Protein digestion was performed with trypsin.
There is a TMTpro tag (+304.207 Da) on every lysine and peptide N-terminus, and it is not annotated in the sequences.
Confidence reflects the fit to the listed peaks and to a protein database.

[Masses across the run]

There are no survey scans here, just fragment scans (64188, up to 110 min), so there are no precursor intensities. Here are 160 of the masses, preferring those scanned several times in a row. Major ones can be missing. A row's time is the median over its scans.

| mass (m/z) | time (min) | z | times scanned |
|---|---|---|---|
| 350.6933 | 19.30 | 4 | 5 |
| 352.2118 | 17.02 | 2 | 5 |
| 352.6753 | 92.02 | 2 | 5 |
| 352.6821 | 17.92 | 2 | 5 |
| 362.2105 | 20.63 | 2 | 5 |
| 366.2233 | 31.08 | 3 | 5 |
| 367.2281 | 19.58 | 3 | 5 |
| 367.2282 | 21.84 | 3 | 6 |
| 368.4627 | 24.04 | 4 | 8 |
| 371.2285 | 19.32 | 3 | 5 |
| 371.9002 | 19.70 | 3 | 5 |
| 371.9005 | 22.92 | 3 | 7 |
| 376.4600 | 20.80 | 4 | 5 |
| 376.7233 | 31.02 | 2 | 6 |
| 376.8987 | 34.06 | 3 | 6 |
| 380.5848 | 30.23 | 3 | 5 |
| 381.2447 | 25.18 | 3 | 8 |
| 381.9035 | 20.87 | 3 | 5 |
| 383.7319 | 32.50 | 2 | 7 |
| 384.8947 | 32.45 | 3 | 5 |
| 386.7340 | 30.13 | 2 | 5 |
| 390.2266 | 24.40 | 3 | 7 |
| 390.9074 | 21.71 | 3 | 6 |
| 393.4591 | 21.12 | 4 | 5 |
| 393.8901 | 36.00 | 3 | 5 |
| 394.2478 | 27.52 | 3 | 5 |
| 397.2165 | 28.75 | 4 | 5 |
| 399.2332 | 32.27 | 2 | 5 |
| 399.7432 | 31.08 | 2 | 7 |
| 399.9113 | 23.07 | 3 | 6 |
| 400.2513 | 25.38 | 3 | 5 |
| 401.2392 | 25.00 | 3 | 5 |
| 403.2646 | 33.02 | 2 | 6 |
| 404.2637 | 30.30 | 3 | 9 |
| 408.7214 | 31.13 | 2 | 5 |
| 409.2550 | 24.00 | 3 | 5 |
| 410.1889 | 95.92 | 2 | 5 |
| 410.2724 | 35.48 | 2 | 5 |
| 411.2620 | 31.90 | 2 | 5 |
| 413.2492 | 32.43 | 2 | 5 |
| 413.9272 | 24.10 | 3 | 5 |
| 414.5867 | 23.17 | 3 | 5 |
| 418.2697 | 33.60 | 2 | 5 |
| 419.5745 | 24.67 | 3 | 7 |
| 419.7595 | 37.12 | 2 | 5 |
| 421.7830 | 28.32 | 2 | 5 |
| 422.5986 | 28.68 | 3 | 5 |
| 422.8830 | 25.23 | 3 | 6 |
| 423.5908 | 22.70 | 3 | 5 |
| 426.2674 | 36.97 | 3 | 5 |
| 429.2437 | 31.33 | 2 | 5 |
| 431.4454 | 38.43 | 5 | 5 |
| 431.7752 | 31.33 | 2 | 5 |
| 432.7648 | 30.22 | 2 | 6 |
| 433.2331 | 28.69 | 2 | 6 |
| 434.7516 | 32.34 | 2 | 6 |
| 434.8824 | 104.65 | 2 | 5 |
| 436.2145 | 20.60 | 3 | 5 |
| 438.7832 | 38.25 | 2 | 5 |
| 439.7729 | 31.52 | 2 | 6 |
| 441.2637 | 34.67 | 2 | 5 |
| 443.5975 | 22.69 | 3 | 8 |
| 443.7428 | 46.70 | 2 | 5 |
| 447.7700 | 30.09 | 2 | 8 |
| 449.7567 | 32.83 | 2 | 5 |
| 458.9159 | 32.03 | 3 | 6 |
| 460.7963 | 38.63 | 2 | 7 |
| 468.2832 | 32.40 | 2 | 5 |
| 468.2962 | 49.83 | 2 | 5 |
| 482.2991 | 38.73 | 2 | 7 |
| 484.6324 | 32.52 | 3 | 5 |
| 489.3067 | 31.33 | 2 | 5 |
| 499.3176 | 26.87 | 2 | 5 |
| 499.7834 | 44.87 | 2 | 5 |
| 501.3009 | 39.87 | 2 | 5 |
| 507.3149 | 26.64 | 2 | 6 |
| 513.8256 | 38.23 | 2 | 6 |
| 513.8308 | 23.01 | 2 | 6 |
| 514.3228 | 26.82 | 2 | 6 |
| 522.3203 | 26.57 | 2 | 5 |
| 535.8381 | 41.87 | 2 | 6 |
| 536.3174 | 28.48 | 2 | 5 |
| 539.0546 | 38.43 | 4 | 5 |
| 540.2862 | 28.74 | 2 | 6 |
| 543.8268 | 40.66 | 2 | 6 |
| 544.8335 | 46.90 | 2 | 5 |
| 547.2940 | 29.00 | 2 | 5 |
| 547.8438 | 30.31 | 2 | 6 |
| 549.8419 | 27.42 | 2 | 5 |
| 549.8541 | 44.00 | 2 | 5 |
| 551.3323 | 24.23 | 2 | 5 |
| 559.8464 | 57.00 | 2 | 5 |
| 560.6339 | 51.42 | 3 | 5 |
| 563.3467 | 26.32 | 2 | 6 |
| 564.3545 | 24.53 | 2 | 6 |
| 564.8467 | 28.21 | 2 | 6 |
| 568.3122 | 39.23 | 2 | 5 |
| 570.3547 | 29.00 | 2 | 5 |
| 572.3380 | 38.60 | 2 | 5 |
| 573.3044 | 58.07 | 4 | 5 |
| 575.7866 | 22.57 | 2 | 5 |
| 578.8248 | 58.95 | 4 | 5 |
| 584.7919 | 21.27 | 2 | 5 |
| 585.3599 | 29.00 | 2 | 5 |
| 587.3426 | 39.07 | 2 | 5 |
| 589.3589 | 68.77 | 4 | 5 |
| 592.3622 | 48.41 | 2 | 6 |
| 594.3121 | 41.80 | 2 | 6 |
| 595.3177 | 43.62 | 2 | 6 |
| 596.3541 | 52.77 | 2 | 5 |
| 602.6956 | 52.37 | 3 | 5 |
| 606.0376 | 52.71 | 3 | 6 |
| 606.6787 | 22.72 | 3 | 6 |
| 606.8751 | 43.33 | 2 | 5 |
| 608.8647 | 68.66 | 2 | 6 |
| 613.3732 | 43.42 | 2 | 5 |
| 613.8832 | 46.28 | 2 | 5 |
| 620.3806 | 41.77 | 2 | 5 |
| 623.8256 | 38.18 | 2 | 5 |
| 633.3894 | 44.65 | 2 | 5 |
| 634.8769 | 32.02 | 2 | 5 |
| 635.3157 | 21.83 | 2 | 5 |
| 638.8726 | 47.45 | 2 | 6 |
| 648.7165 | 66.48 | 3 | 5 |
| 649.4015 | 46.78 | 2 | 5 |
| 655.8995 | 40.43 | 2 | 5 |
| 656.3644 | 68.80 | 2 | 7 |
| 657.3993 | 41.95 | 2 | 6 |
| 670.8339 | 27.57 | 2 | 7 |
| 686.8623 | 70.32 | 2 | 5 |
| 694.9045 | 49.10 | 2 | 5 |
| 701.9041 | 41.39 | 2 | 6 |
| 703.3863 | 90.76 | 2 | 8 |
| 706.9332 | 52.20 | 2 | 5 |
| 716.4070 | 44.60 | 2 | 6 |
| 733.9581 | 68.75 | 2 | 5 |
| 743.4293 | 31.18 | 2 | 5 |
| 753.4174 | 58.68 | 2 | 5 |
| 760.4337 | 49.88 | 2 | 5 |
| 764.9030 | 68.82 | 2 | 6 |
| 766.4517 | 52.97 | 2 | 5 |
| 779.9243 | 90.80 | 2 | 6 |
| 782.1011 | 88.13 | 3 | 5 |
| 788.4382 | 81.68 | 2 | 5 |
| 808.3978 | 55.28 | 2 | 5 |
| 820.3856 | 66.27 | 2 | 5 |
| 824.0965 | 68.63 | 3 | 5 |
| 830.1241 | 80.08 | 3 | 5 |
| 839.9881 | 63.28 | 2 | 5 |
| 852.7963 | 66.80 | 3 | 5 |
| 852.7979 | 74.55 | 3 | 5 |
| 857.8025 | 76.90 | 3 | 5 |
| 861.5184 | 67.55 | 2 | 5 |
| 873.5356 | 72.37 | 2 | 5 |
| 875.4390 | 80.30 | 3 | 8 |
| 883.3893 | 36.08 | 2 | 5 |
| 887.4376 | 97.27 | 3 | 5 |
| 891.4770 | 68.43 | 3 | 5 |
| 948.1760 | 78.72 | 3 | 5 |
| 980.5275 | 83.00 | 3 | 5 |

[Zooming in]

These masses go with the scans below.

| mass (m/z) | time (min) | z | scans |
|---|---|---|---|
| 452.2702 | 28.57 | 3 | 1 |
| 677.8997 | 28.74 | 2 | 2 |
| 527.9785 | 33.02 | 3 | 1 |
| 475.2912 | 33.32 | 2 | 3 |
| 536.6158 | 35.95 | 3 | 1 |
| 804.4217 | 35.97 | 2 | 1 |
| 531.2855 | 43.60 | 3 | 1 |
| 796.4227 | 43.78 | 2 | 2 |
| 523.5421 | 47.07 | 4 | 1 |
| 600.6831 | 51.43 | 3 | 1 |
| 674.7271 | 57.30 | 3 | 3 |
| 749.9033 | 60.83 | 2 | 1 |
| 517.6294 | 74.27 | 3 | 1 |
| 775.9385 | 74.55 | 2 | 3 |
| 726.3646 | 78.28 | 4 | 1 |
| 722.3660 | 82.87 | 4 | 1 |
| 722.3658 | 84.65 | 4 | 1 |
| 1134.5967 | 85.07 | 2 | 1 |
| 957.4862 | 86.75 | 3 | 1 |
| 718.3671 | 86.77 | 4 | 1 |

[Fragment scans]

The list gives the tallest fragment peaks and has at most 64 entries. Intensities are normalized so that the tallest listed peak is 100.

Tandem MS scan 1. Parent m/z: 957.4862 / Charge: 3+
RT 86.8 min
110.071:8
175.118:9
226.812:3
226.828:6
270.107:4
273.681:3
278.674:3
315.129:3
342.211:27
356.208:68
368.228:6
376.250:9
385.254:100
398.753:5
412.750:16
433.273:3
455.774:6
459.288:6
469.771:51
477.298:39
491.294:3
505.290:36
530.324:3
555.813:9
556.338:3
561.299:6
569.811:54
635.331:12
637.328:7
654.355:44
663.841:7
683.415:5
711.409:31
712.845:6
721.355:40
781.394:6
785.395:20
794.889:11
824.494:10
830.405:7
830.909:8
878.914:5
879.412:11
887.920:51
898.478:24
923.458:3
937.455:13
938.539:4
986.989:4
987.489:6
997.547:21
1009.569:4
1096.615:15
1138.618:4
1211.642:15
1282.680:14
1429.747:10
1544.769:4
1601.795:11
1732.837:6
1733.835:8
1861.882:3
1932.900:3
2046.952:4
Sequences that fit:
- ATPHINAEMGDFADVVLMPGDPLR	near certain
Assigned peaks:
110.071,immonium H
175.118,y1
270.107,internal PGD
315.129,internal NAE
356.208,b4^2
368.228,y3-17
376.250,b1
385.254,y3
412.750,b5^2
459.288,b2-18
469.771,b6^2
477.298,b2
505.290,b7^2
556.338,b3-18
561.299,b8-17^2
569.811,b8^2
635.331,b9^2
637.328,y6-17
654.355,y6
663.841,b10^2
683.415,a4
711.409,b4
712.845,b11-17^2
721.355,b11^2
785.395,y7
794.889,b12^2
824.494,b5
830.405,b13^2
830.909,b13^2 isotope
878.914,b14-18^2
879.412,b14-17^2
887.920,b14^2
898.478,y8
937.455,b15^2
938.539,b6
986.989,b16^2
987.489,b16^2 isotope
997.547,y9
1009.569,b7
1096.615,y10
1138.618,b8
1211.642,y11
1282.680,y12
1429.747,y13
1544.769,y14
1601.795,y15
1732.837,y16
1733.835,y16 isotope
1861.882,y17
1932.900,y18
2046.952,y19

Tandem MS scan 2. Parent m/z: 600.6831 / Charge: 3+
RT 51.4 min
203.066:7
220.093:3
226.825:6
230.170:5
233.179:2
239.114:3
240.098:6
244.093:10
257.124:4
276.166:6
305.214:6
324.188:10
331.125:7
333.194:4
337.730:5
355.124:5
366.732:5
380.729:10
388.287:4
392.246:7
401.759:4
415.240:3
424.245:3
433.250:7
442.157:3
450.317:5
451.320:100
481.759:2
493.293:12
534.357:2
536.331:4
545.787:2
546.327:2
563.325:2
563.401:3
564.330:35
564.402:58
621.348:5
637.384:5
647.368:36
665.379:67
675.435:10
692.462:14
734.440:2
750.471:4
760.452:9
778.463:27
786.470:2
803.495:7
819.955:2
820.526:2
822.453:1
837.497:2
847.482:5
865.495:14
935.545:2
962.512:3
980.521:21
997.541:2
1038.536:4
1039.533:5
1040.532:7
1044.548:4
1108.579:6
Sequences that fit:
- STATLSDQQIK	near certain
Assigned peaks:
203.066,internal SD
244.093,internal DQ
257.124,internal QQ
305.214,whole tag
331.125,internal SDQ
392.246,b1
451.320,y1
493.293,b2
536.331,a3
564.330,b3
564.402,y2
637.384,a4
647.368,b4-18
665.379,b4
675.435,y3-17
692.462,y3
750.471,a5
760.452,b5-18
778.463,b5
803.495,y4-17
820.526,y4
837.497,a6
847.482,b6-18
865.495,b6
935.545,y5
962.512,b7-18
980.521,b7
1108.579,b8

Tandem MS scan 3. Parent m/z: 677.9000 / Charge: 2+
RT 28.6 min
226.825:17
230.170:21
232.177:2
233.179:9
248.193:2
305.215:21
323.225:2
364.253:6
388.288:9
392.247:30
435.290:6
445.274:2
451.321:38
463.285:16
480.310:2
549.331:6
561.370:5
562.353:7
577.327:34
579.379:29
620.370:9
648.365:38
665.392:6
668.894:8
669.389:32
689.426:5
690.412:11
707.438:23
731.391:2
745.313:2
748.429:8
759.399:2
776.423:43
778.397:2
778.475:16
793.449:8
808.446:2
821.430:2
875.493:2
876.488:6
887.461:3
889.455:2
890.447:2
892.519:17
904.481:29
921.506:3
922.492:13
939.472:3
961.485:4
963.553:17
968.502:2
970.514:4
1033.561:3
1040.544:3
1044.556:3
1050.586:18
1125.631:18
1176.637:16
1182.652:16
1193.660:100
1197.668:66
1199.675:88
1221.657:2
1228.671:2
Sequences that fit:
- SANAQQK	near certain
Assigned peaks:
305.215,whole tag
364.253,a1
392.247,b1
435.290,a2
445.274,b2-18
451.321,y1
463.285,b2
549.331,a3
561.370,y2-18
562.353,y2-17
577.327,b3
579.379,y2
620.370,a4
648.365,b4
668.894,precursor-18^2
669.389,precursor-17^2
689.426,y3-18
690.412,y3-17
707.438,y3
748.429,a5
759.399,b5-17
776.423,b5
778.475,y4
875.493,y5-17
876.488,a6
887.461,b6-17
892.519,y5
904.481,b6
963.553,y6

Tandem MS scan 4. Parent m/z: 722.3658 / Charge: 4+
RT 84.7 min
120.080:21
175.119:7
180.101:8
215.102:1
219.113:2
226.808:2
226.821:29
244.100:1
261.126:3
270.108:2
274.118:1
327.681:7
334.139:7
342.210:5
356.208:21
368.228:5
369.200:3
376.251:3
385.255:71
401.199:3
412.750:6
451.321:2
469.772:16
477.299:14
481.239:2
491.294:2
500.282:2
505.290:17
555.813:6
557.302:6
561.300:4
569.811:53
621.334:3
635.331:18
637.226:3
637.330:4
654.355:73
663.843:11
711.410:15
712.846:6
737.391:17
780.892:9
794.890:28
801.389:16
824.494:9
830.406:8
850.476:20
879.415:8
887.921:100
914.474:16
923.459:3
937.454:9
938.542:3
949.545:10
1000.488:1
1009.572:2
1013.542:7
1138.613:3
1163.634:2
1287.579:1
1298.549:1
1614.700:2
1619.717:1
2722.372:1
Against scan 1, the neutral mass is about 16.00 Da heavier. The peaks in common include scan 1's b10^2, b12^2, b13^2, b14^2, b15^2, y1, y3 and y6. Shifted by that mass: scan 1's y7 to 801.389, y8 to 914.474, y9 to 1013.542.
Sequences that fit:
- ATPHINAEMGDFADVVLM(+15.99)PGDPLR	near certain
Assigned peaks:
120.080,immonium F
175.119,y1
215.102,internal DV
219.113,internal FA
261.126,internal LM(+15.99)
270.108,internal PGD
327.681,y6^2
334.139,internal DFA
356.208,b4^2
368.228,y3-17
369.200,y7-64^2
376.251,b1
385.255,y3
401.199,y7^2
412.750,b5^2
469.772,b6^2
477.299,b2
500.282,y4
505.290,b7^2
557.302,y5
561.300,b8-17^2
569.811,b8^2
635.331,b9^2
637.330,y6-17
654.355,y6
663.843,b10^2
711.410,b4
712.846,b11-17^2
737.391,y7-64
780.892,y14^2
794.890,b12^2
801.389,y7
824.494,b5
830.406,b13^2
850.476,y8-64
879.415,b14-17^2
887.921,b14^2
914.474,y8
937.454,b15^2
938.542,b6
949.545,y9-64
1009.572,b7
1013.542,y9
1138.613,b8
1163.634,y11-64

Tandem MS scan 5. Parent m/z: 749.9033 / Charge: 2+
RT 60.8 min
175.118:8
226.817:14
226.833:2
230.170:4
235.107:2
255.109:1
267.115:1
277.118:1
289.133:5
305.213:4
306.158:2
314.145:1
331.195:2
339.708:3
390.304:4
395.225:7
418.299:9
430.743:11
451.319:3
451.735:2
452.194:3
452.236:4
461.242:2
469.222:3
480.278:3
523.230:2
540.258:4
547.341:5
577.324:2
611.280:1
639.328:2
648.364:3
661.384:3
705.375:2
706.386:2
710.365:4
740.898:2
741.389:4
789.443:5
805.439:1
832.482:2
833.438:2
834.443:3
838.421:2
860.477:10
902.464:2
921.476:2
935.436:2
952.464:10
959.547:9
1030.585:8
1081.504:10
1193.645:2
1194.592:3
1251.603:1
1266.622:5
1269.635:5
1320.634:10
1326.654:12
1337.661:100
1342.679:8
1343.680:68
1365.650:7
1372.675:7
Sequences that fit:
- LENQAVAYMR	near certain
Assigned peaks:
175.118,y1
289.133,y2-17
305.213,whole tag
306.158,y2
314.145,internal NQA
390.304,a1
418.299,b1
452.194,y3-17
469.222,y3
523.230,y4-17
540.258,y4
547.341,b2
639.328,y5
661.384,b3
710.365,y6
740.898,precursor-18^2
741.389,precursor-17^2
789.443,b4
832.482,a5
838.421,y7
860.477,b5
935.436,y8-17
952.464,y8
959.547,b6
1030.585,b7
1081.504,y9
1193.645,b8

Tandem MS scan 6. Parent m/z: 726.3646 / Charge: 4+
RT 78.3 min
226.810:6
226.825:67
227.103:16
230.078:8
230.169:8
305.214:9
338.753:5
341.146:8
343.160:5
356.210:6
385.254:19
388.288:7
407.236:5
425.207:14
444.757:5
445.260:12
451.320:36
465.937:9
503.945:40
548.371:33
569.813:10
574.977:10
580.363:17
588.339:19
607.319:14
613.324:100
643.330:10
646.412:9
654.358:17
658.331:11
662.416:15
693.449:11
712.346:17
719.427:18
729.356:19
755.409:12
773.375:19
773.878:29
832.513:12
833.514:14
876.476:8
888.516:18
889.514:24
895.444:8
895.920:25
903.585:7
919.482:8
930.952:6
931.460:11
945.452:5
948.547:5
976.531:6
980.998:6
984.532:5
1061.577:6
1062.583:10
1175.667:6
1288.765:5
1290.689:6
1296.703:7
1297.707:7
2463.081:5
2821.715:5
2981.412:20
Compared with scan 4, the neutral mass is about 16.00 Da heavier. Recurring here: that scan's b4^2, b8^2, y3 and y6. Moved by the same mass, divided by the ion's charge: scan 4's b9^2 to 643.330, b14^2 to 895.920, b15^2 to 945.452.
Sequences that fit:
- ATPHINAEM(+15.99)GDFADVVLM(+15.99)PGDPLR	very likely
Assigned peaks:
305.214,whole tag
356.210,b4^2
385.254,y3
569.813,b8^2
643.330,b9^2
654.358,y6
729.356,b11^2
895.920,b14^2
945.452,b15^2

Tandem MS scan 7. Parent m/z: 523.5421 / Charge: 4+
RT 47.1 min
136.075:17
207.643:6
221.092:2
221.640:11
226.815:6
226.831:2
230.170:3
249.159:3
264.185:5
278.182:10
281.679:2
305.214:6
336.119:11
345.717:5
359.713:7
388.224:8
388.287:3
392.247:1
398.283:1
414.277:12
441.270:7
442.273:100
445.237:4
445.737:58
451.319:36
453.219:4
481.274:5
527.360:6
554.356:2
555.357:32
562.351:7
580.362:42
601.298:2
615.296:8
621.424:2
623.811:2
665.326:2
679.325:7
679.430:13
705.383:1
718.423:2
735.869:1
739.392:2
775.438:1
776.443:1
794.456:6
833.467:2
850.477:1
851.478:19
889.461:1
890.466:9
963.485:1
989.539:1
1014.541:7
Sequences that fit:
- SFAEHSHEQLVAK	very likely
Assigned peaks:
305.214,whole tag
392.247,b1
451.319,y1
453.219,b9^3
615.296,b8^2
621.424,y3
679.325,b9^2
735.869,b10^2
739.392,b4
963.485,b6
Another precursor seems to contribute: HIYGDVEK, charge 3, m/z 523.63; its peaks: b2 555.357, y2 580.362, y3 679.430, b3 718.423, b4 775.438, y4 794.456, y5 851.478, b5 890.466, b6 989.539, y6 1014.541

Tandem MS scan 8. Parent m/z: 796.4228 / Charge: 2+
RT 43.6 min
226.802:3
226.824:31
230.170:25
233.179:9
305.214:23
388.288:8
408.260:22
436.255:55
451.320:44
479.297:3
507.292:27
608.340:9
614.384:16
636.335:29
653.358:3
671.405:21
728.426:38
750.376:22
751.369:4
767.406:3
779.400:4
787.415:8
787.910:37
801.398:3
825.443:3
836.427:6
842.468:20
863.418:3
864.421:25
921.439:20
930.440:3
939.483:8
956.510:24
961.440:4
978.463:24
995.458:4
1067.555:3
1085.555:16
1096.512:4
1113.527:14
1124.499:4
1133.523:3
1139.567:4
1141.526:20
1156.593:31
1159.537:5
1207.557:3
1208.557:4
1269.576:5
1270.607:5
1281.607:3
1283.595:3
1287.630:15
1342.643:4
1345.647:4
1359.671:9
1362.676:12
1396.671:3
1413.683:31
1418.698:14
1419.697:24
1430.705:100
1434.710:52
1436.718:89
Sequences that fit:
- MAENNGGYK	near certain
Assigned peaks:
305.214,whole tag
408.260,a1
436.255,b1
451.320,y1
479.297,a2
507.292,b2
608.340,a3
614.384,y2
636.335,b3
671.405,y3
728.426,y4
750.376,b4
787.415,precursor-18^2
787.910,precursor-17^2
825.443,y5-17
836.427,a5
842.468,y5
864.421,b5
921.439,b6
939.483,y6-17
956.510,y6
961.440,b7-17
978.463,b7
1085.555,y7
1113.527,a8
1124.499,b8-17
1139.567,y8-17
1141.526,b8
1156.593,y8

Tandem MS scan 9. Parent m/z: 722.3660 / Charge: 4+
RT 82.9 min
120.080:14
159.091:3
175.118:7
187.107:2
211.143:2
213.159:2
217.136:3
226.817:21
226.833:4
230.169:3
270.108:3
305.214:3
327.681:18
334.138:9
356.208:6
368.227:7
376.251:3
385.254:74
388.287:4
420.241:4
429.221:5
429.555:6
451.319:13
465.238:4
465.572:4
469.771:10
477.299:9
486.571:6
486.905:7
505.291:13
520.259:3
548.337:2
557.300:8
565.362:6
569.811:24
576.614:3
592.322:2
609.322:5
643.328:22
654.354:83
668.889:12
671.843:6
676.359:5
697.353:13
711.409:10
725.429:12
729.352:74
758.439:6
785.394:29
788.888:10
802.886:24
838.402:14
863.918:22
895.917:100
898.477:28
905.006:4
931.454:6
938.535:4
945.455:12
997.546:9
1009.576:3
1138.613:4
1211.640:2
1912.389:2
Same precursor as scan 4, but 2 min earlier. A modification may sit on another residue here, which would move the fragments between the two sites. Recurring here: that scan's b7^2, b8, b8^2, y1, y3, y5, y6 and y6^2.
Sequences that fit:
- ATPHINAEM(+15.99)GDFADVVLMPGDPLR	near certain
Assigned peaks:
120.080,immonium F
175.118,y1
211.143,internal PL
213.159,internal VL
270.108,internal PGD
305.214,whole tag
327.681,y6^2
334.138,internal DFA
356.208,b4^2
368.227,y3-17
376.251,b1
385.254,y3
469.771,b6^2
477.299,b2
505.291,b7^2
557.300,y5
569.811,b8^2
643.328,b9^2
654.354,y6
671.843,b10^2
711.409,b4
729.352,b11^2
785.394,y7
802.886,b12^2
838.402,b13^2
895.917,b14^2
898.477,y8
938.535,b6
945.455,b15^2
997.546,y9
1009.576,b7
1138.613,b8
1211.640,y11

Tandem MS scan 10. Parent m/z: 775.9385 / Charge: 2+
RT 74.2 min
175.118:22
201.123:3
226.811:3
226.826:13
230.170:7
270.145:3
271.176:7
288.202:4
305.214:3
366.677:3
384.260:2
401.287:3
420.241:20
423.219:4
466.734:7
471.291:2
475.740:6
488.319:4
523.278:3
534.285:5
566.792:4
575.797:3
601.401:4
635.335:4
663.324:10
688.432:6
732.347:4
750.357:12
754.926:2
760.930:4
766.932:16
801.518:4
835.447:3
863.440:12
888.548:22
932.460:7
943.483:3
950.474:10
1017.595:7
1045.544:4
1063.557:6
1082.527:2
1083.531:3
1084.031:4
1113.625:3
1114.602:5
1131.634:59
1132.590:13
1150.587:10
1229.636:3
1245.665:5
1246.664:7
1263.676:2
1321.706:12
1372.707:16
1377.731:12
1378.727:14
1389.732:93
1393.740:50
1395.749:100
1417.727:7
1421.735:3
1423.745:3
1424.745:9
Sequences that fit:
- DNESLSLSILR	near certain
Assigned peaks:
175.118,y1
201.123,internal SL
271.176,y2-17
288.202,y2
305.214,whole tag
384.260,y3-17
401.287,y3
420.241,b1
471.291,y4-17
488.319,y4
534.285,b2
601.401,y5
635.335,a3
663.324,b3
688.432,y6
732.347,b4-18
750.357,b4
766.932,precursor-18^2
801.518,y7
835.447,a5
863.440,b5
888.548,y8
932.460,b6-18
950.474,b6
1017.595,y9
1045.544,b7-18
1063.557,b7
1113.625,y10-18
1114.602,y10-17
1131.634,y10
1150.587,b8
1245.665,b9-18
1246.664,b9-18 isotope
1263.676,b9

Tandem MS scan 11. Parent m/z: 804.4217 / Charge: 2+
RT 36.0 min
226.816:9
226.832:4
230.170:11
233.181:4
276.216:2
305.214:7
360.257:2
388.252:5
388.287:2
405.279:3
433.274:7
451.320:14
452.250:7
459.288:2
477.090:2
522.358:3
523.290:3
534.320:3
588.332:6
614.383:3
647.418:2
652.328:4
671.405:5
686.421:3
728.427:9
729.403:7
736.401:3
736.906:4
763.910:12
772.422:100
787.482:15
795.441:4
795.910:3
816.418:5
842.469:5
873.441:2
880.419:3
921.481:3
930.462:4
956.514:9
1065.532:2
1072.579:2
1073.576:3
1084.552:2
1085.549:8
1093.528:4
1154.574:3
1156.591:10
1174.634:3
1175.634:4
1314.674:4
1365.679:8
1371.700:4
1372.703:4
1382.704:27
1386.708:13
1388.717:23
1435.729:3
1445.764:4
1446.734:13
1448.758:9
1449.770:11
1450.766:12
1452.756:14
Against scan 8, the neutral mass is about 16.00 Da heavier. The peaks in common include scan 8's y1, y2, y3, y4, y5, y6, y7 and y8. Shifted by that mass: that scan's b1 to 452.250, b2 to 523.290, b3 to 652.328, b5 to 880.419.
Sequences that fit:
- M(+15.99)AENNGGYK	near certain
Assigned peaks:
305.214,whole tag
451.320,y1
452.250,b1
459.288,b2-64
523.290,b2
588.332,b3-64
614.383,y2
652.328,b3
671.405,y3
728.427,y4
772.422,precursor-64^2
795.910,precursor-17^2
816.418,b5-64
842.469,y5
873.441,b6-64
880.419,b5
930.462,b7-64
956.514,y6
1085.549,y7
1093.528,b8-64
1156.591,y8

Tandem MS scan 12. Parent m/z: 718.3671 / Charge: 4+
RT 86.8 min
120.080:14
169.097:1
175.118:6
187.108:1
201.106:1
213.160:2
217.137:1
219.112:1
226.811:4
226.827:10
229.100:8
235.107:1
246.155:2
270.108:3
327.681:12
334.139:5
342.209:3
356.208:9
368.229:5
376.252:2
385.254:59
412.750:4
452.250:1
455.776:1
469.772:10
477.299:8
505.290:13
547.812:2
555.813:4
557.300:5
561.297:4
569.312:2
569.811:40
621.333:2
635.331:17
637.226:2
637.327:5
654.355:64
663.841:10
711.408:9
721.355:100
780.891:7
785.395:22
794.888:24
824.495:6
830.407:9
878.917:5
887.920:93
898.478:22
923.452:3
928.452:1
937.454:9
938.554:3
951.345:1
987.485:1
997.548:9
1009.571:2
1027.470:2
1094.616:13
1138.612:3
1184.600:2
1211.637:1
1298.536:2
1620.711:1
The same neutral mass as scan 1, in a different charge state and at about the same time. Shared peaks include that scan's b15^2, y1, y3, y6, y7, y8, y9 and y11.
Sequences that fit:
- ATPHINAEMGDFADVVLMPGDPLR	near certain
Assigned peaks:
120.080,immonium F
175.118,y1
201.106,internal MP-28
213.160,internal VL
219.112,internal FA
229.100,internal MP
270.108,internal PGD
327.681,y6^2
334.139,internal DFA
356.208,b4^2
368.229,y3-17
376.252,b1
385.254,y3
412.750,b5^2
469.772,b6^2
477.299,b2
505.290,b7^2
557.300,y5
561.297,b8-17^2
569.811,b8^2
635.331,b9^2
637.327,y6-17
654.355,y6
663.841,b10^2
711.408,b4
721.355,b11^2
785.395,y7
794.888,b12^2
824.495,b5
830.407,b13^2
878.917,b14-18^2
887.920,b14^2
898.478,y8
928.452,b15-18^2
937.454,b15^2
997.548,y9
1009.571,b7
1138.612,b8
1211.637,y11

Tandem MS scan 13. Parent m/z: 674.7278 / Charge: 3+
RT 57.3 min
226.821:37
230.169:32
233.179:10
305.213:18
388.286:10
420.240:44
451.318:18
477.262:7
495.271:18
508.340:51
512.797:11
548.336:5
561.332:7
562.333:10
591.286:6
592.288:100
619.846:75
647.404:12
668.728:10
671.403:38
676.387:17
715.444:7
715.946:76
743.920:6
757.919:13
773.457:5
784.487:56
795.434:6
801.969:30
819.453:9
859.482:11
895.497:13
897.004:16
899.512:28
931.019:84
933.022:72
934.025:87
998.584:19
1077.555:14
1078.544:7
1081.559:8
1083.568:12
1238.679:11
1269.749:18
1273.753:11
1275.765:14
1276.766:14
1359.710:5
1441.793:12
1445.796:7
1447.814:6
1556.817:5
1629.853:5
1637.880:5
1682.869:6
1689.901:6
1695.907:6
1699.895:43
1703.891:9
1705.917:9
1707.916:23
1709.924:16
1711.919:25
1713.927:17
Sequences that fit:
- DGN(+0.98)KVDLYGK	near certain
Assigned peaks:
305.213,whole tag
420.240,b1
451.318,y1
477.262,b2
508.340,y2
512.797,b4^2
548.336,internal N(+0.98)K
562.333,b5^2
592.288,b3
619.846,b6^2
647.404,internal N(+0.98)KV
668.728,precursor-18^3
671.403,y3
676.387,b7^2
715.946,y7^2
757.919,b8^2
773.457,y8^2
784.487,y4
801.969,y9^2
899.512,y5
998.584,y6
1238.679,b6

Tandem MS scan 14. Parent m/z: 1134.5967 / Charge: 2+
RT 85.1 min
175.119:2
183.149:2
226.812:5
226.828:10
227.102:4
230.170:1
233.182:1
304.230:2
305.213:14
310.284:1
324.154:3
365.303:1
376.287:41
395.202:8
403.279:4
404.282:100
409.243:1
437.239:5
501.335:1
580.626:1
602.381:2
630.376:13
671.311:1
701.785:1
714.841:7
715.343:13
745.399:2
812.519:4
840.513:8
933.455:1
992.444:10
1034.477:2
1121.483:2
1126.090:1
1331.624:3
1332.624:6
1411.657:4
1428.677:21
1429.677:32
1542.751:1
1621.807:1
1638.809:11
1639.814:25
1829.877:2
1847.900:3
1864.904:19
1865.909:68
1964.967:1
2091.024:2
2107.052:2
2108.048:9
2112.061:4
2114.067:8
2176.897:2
Sequences that fit:
- VPEPLPPLEGYTFEGYR	near certain
Assigned peaks:
175.119,y1
227.102,internal PE
305.213,whole tag
324.154,internal PEP
376.287,a1
395.202,y3
404.282,b1
437.239,internal PEPL
501.335,b2
602.381,a3
630.376,b3
671.311,y5
714.841,y12^2
812.519,a5
840.513,b5
992.444,y8
1121.483,y9
1126.090,precursor-17^2
1331.624,y11
1411.657,y12-17
1428.677,y12
1429.677,y12 isotope
1638.809,y14
1864.904,y16

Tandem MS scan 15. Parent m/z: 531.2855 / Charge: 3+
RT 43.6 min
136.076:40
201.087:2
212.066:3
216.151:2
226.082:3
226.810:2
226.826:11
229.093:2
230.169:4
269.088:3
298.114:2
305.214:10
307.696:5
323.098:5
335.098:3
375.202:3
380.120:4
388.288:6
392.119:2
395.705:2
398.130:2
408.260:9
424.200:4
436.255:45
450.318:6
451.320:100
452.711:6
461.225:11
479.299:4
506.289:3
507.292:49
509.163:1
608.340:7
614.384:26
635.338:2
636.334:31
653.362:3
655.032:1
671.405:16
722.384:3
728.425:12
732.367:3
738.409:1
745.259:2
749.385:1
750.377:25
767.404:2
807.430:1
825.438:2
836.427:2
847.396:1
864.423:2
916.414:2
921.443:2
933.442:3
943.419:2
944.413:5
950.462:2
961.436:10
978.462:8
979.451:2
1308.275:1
The same neutral mass as scan 8, in a different charge state and at about the same time. Recurring here: that scan's b4, b5, b6, b7, y1, y2, y3 and y4.
Sequences that fit:
- MAENNGGYK	near certain
Assigned peaks:
136.076,immonium Y
201.087,internal AE
229.093,internal NN
305.214,whole tag
307.696,y2^2
408.260,a1
436.255,b1
451.320,y1
479.299,a2
507.292,b2
608.340,a3
614.384,y2
636.334,b3
671.405,y3
722.384,a4
728.425,y4
732.367,b4-18
750.377,b4
825.438,y5-17
836.427,a5
847.396,b5-17
864.423,b5
921.443,b6
950.462,a7
961.436,b7-17
978.462,b7

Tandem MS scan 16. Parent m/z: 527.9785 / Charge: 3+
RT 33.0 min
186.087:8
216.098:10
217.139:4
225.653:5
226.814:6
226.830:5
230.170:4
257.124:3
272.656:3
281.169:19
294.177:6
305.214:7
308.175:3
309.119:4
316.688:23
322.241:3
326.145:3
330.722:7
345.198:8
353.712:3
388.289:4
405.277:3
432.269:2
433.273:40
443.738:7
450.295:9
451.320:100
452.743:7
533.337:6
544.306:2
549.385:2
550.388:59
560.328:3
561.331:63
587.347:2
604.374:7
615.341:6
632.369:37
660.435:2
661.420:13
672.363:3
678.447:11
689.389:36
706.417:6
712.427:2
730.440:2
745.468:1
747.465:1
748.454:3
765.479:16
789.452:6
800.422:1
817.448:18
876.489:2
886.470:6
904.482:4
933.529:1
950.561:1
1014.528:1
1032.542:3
Sequences that fit:
- QQAGQSQVK	near certain
Assigned peaks:
186.087,internal GQ
216.098,internal QS
257.124,internal QAG
305.214,whole tag
405.277,a1
433.273,b1
451.320,y1
533.337,a2
544.306,b2-17
550.388,y2
561.331,b2
604.374,a3
615.341,b3-17
632.369,b3
660.435,y3-18
661.420,y3-17
672.363,b4-17
678.447,y3
689.389,b4
747.465,y4-18
748.454,y4-17
765.479,y4
789.452,a5
800.422,b5-17
817.448,b5
876.489,a6
886.470,b6-18
904.482,b6
933.529,y6-17
950.561,y6
1014.528,b7-18
1032.542,b7

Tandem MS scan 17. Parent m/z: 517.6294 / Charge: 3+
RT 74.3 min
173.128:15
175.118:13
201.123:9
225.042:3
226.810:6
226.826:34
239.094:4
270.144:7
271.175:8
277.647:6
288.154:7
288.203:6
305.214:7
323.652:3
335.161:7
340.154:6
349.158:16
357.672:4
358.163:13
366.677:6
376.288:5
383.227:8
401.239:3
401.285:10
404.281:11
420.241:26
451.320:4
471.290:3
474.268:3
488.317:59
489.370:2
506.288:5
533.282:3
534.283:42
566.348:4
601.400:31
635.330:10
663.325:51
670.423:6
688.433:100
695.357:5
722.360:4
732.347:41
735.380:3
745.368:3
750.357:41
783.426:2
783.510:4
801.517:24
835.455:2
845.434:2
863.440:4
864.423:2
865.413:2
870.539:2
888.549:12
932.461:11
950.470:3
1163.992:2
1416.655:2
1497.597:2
Same neutral mass as scan 10, at another charge and at about the same time. Recurring here: scan 10's y1, y2, y3, y4, y5, y6, y7 and y8.
Sequences that fit:
- DNESLSLSILR	near certain
Assigned peaks:
173.128,internal SL-28
175.118,y1
201.123,internal SL
270.144,internal SLS-18
271.175,y2-17
288.154,internal SLS
288.203,y2
305.214,whole tag
401.239,internal SLSL
401.285,y3
420.241,b1
471.290,y4-17
488.317,y4
506.288,a2
534.283,b2
601.400,y5
635.330,a3
663.325,b3
670.423,y6-18
688.433,y6
722.360,a4
732.347,b4-18
750.357,b4
783.510,y7-18
801.517,y7
845.434,b5-18
863.440,b5
870.539,y8-18
888.549,y8
932.461,b6-18
950.470,b6

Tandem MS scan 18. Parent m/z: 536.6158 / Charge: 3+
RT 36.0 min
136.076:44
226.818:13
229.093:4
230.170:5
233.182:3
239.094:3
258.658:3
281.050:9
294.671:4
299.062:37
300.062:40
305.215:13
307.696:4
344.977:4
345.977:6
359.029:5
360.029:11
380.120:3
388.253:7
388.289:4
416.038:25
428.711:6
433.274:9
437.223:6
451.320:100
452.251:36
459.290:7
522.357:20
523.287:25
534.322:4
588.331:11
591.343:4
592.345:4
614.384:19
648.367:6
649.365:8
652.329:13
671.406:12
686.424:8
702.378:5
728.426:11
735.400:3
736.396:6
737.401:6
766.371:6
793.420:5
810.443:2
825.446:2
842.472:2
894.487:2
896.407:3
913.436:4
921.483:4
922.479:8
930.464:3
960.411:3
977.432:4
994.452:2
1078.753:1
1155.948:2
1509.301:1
The same neutral mass as scan 11, at another charge and at about the same time. The peaks in common include scan 11's b1, b2, b3, y1, y2, y3, y4 and y5.
Sequences that fit:
- M(+15.99)AENNGGYK	near certain
Assigned peaks:
136.076,immonium Y
229.093,internal NN
305.215,whole tag
307.696,y2^2
451.320,y1
452.251,b1
459.290,b2-64
523.287,b2
588.331,b3-64
614.384,y2
652.329,b3
671.406,y3
702.378,b4-64
728.426,y4
766.371,b4
825.446,y5-17
842.472,y5
930.464,b7-64
977.432,b7-17
994.452,b7

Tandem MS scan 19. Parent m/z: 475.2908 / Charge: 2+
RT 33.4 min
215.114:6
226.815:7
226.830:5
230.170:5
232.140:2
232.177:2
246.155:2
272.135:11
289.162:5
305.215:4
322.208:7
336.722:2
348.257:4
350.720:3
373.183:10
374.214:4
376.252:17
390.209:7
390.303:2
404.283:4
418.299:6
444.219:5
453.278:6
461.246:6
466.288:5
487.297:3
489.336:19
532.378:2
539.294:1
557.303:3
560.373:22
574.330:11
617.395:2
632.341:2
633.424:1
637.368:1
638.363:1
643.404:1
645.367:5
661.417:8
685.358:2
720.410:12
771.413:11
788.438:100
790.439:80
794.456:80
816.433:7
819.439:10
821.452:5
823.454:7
Sequences that fit:
- ALATGGR	near certain
Assigned peaks:
215.114,y2-17
232.140,y2
272.135,y3-17
289.162,y3
305.215,whole tag
348.257,a1
373.183,y4-17
376.252,b1
390.209,y4
444.219,y5-17
461.246,y5
466.288,precursor-18^2
489.336,b2
532.378,a3
557.303,y6-17
560.373,b3
574.330,y6
633.424,a4
643.404,b4-18
661.417,b4

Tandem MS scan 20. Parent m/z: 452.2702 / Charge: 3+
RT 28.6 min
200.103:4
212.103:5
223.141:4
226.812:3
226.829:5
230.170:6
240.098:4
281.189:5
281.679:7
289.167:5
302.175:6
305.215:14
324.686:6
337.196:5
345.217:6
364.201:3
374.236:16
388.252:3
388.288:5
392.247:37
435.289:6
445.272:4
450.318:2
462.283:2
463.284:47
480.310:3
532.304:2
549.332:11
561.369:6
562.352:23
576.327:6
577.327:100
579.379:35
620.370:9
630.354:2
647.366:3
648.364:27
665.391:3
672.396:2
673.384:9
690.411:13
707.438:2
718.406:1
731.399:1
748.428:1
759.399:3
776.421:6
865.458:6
Same neutral mass as scan 3, in a different charge state and at about the same time. The peaks in common include scan 3's b1, b2, b3, b4, b5, y2 and y3.
Sequences that fit:
- SANAQQK	near certain
Assigned peaks:
200.103,internal AQ
281.679,y2-17^2
305.215,whole tag
392.247,b1
435.289,a2
445.272,b2-18
463.284,b2
549.332,a3
561.369,y2-18
562.352,y2-17
577.327,b3
579.379,y2
620.370,a4
630.354,b4-18
648.364,b4
690.411,y3-17
707.438,y3
748.428,a5
759.399,b5-17
776.421,b5

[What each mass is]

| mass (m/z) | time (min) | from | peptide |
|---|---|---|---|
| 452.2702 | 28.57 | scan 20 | SANAQQK |
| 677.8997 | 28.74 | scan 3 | SANAQQK |
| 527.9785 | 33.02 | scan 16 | QQAGQSQVK |
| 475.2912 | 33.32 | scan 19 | ALATGGR |
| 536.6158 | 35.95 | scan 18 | M(+15.99)AENNGGYK |
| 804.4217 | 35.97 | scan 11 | M(+15.99)AENNGGYK |
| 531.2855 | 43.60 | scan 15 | MAENNGGYK |
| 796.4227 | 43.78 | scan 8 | MAENNGGYK |
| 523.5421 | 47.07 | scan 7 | SFAEHSHEQLVAK |
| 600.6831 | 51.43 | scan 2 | STATLSDQQIK |
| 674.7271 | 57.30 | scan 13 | DGN(+0.98)KVDLYGK |
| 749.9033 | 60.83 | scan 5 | LENQAVAYMR |
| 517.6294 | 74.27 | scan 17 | DNESLSLSILR |
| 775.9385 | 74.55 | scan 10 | DNESLSLSILR |
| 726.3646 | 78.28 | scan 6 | ATPHINAEM(+15.99)GDFADVVLM(+15.99)PGDPLR |
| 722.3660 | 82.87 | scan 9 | ATPHINAEM(+15.99)GDFADVVLMPGDPLR |
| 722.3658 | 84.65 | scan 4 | ATPHINAEMGDFADVVLM(+15.99)PGDPLR |
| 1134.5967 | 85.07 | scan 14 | VPEPLPPLEGYTFEGYR |
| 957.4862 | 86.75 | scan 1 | ATPHINAEMGDFADVVLMPGDPLR |
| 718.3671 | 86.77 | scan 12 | ATPHINAEMGDFADVVLMPGDPLR |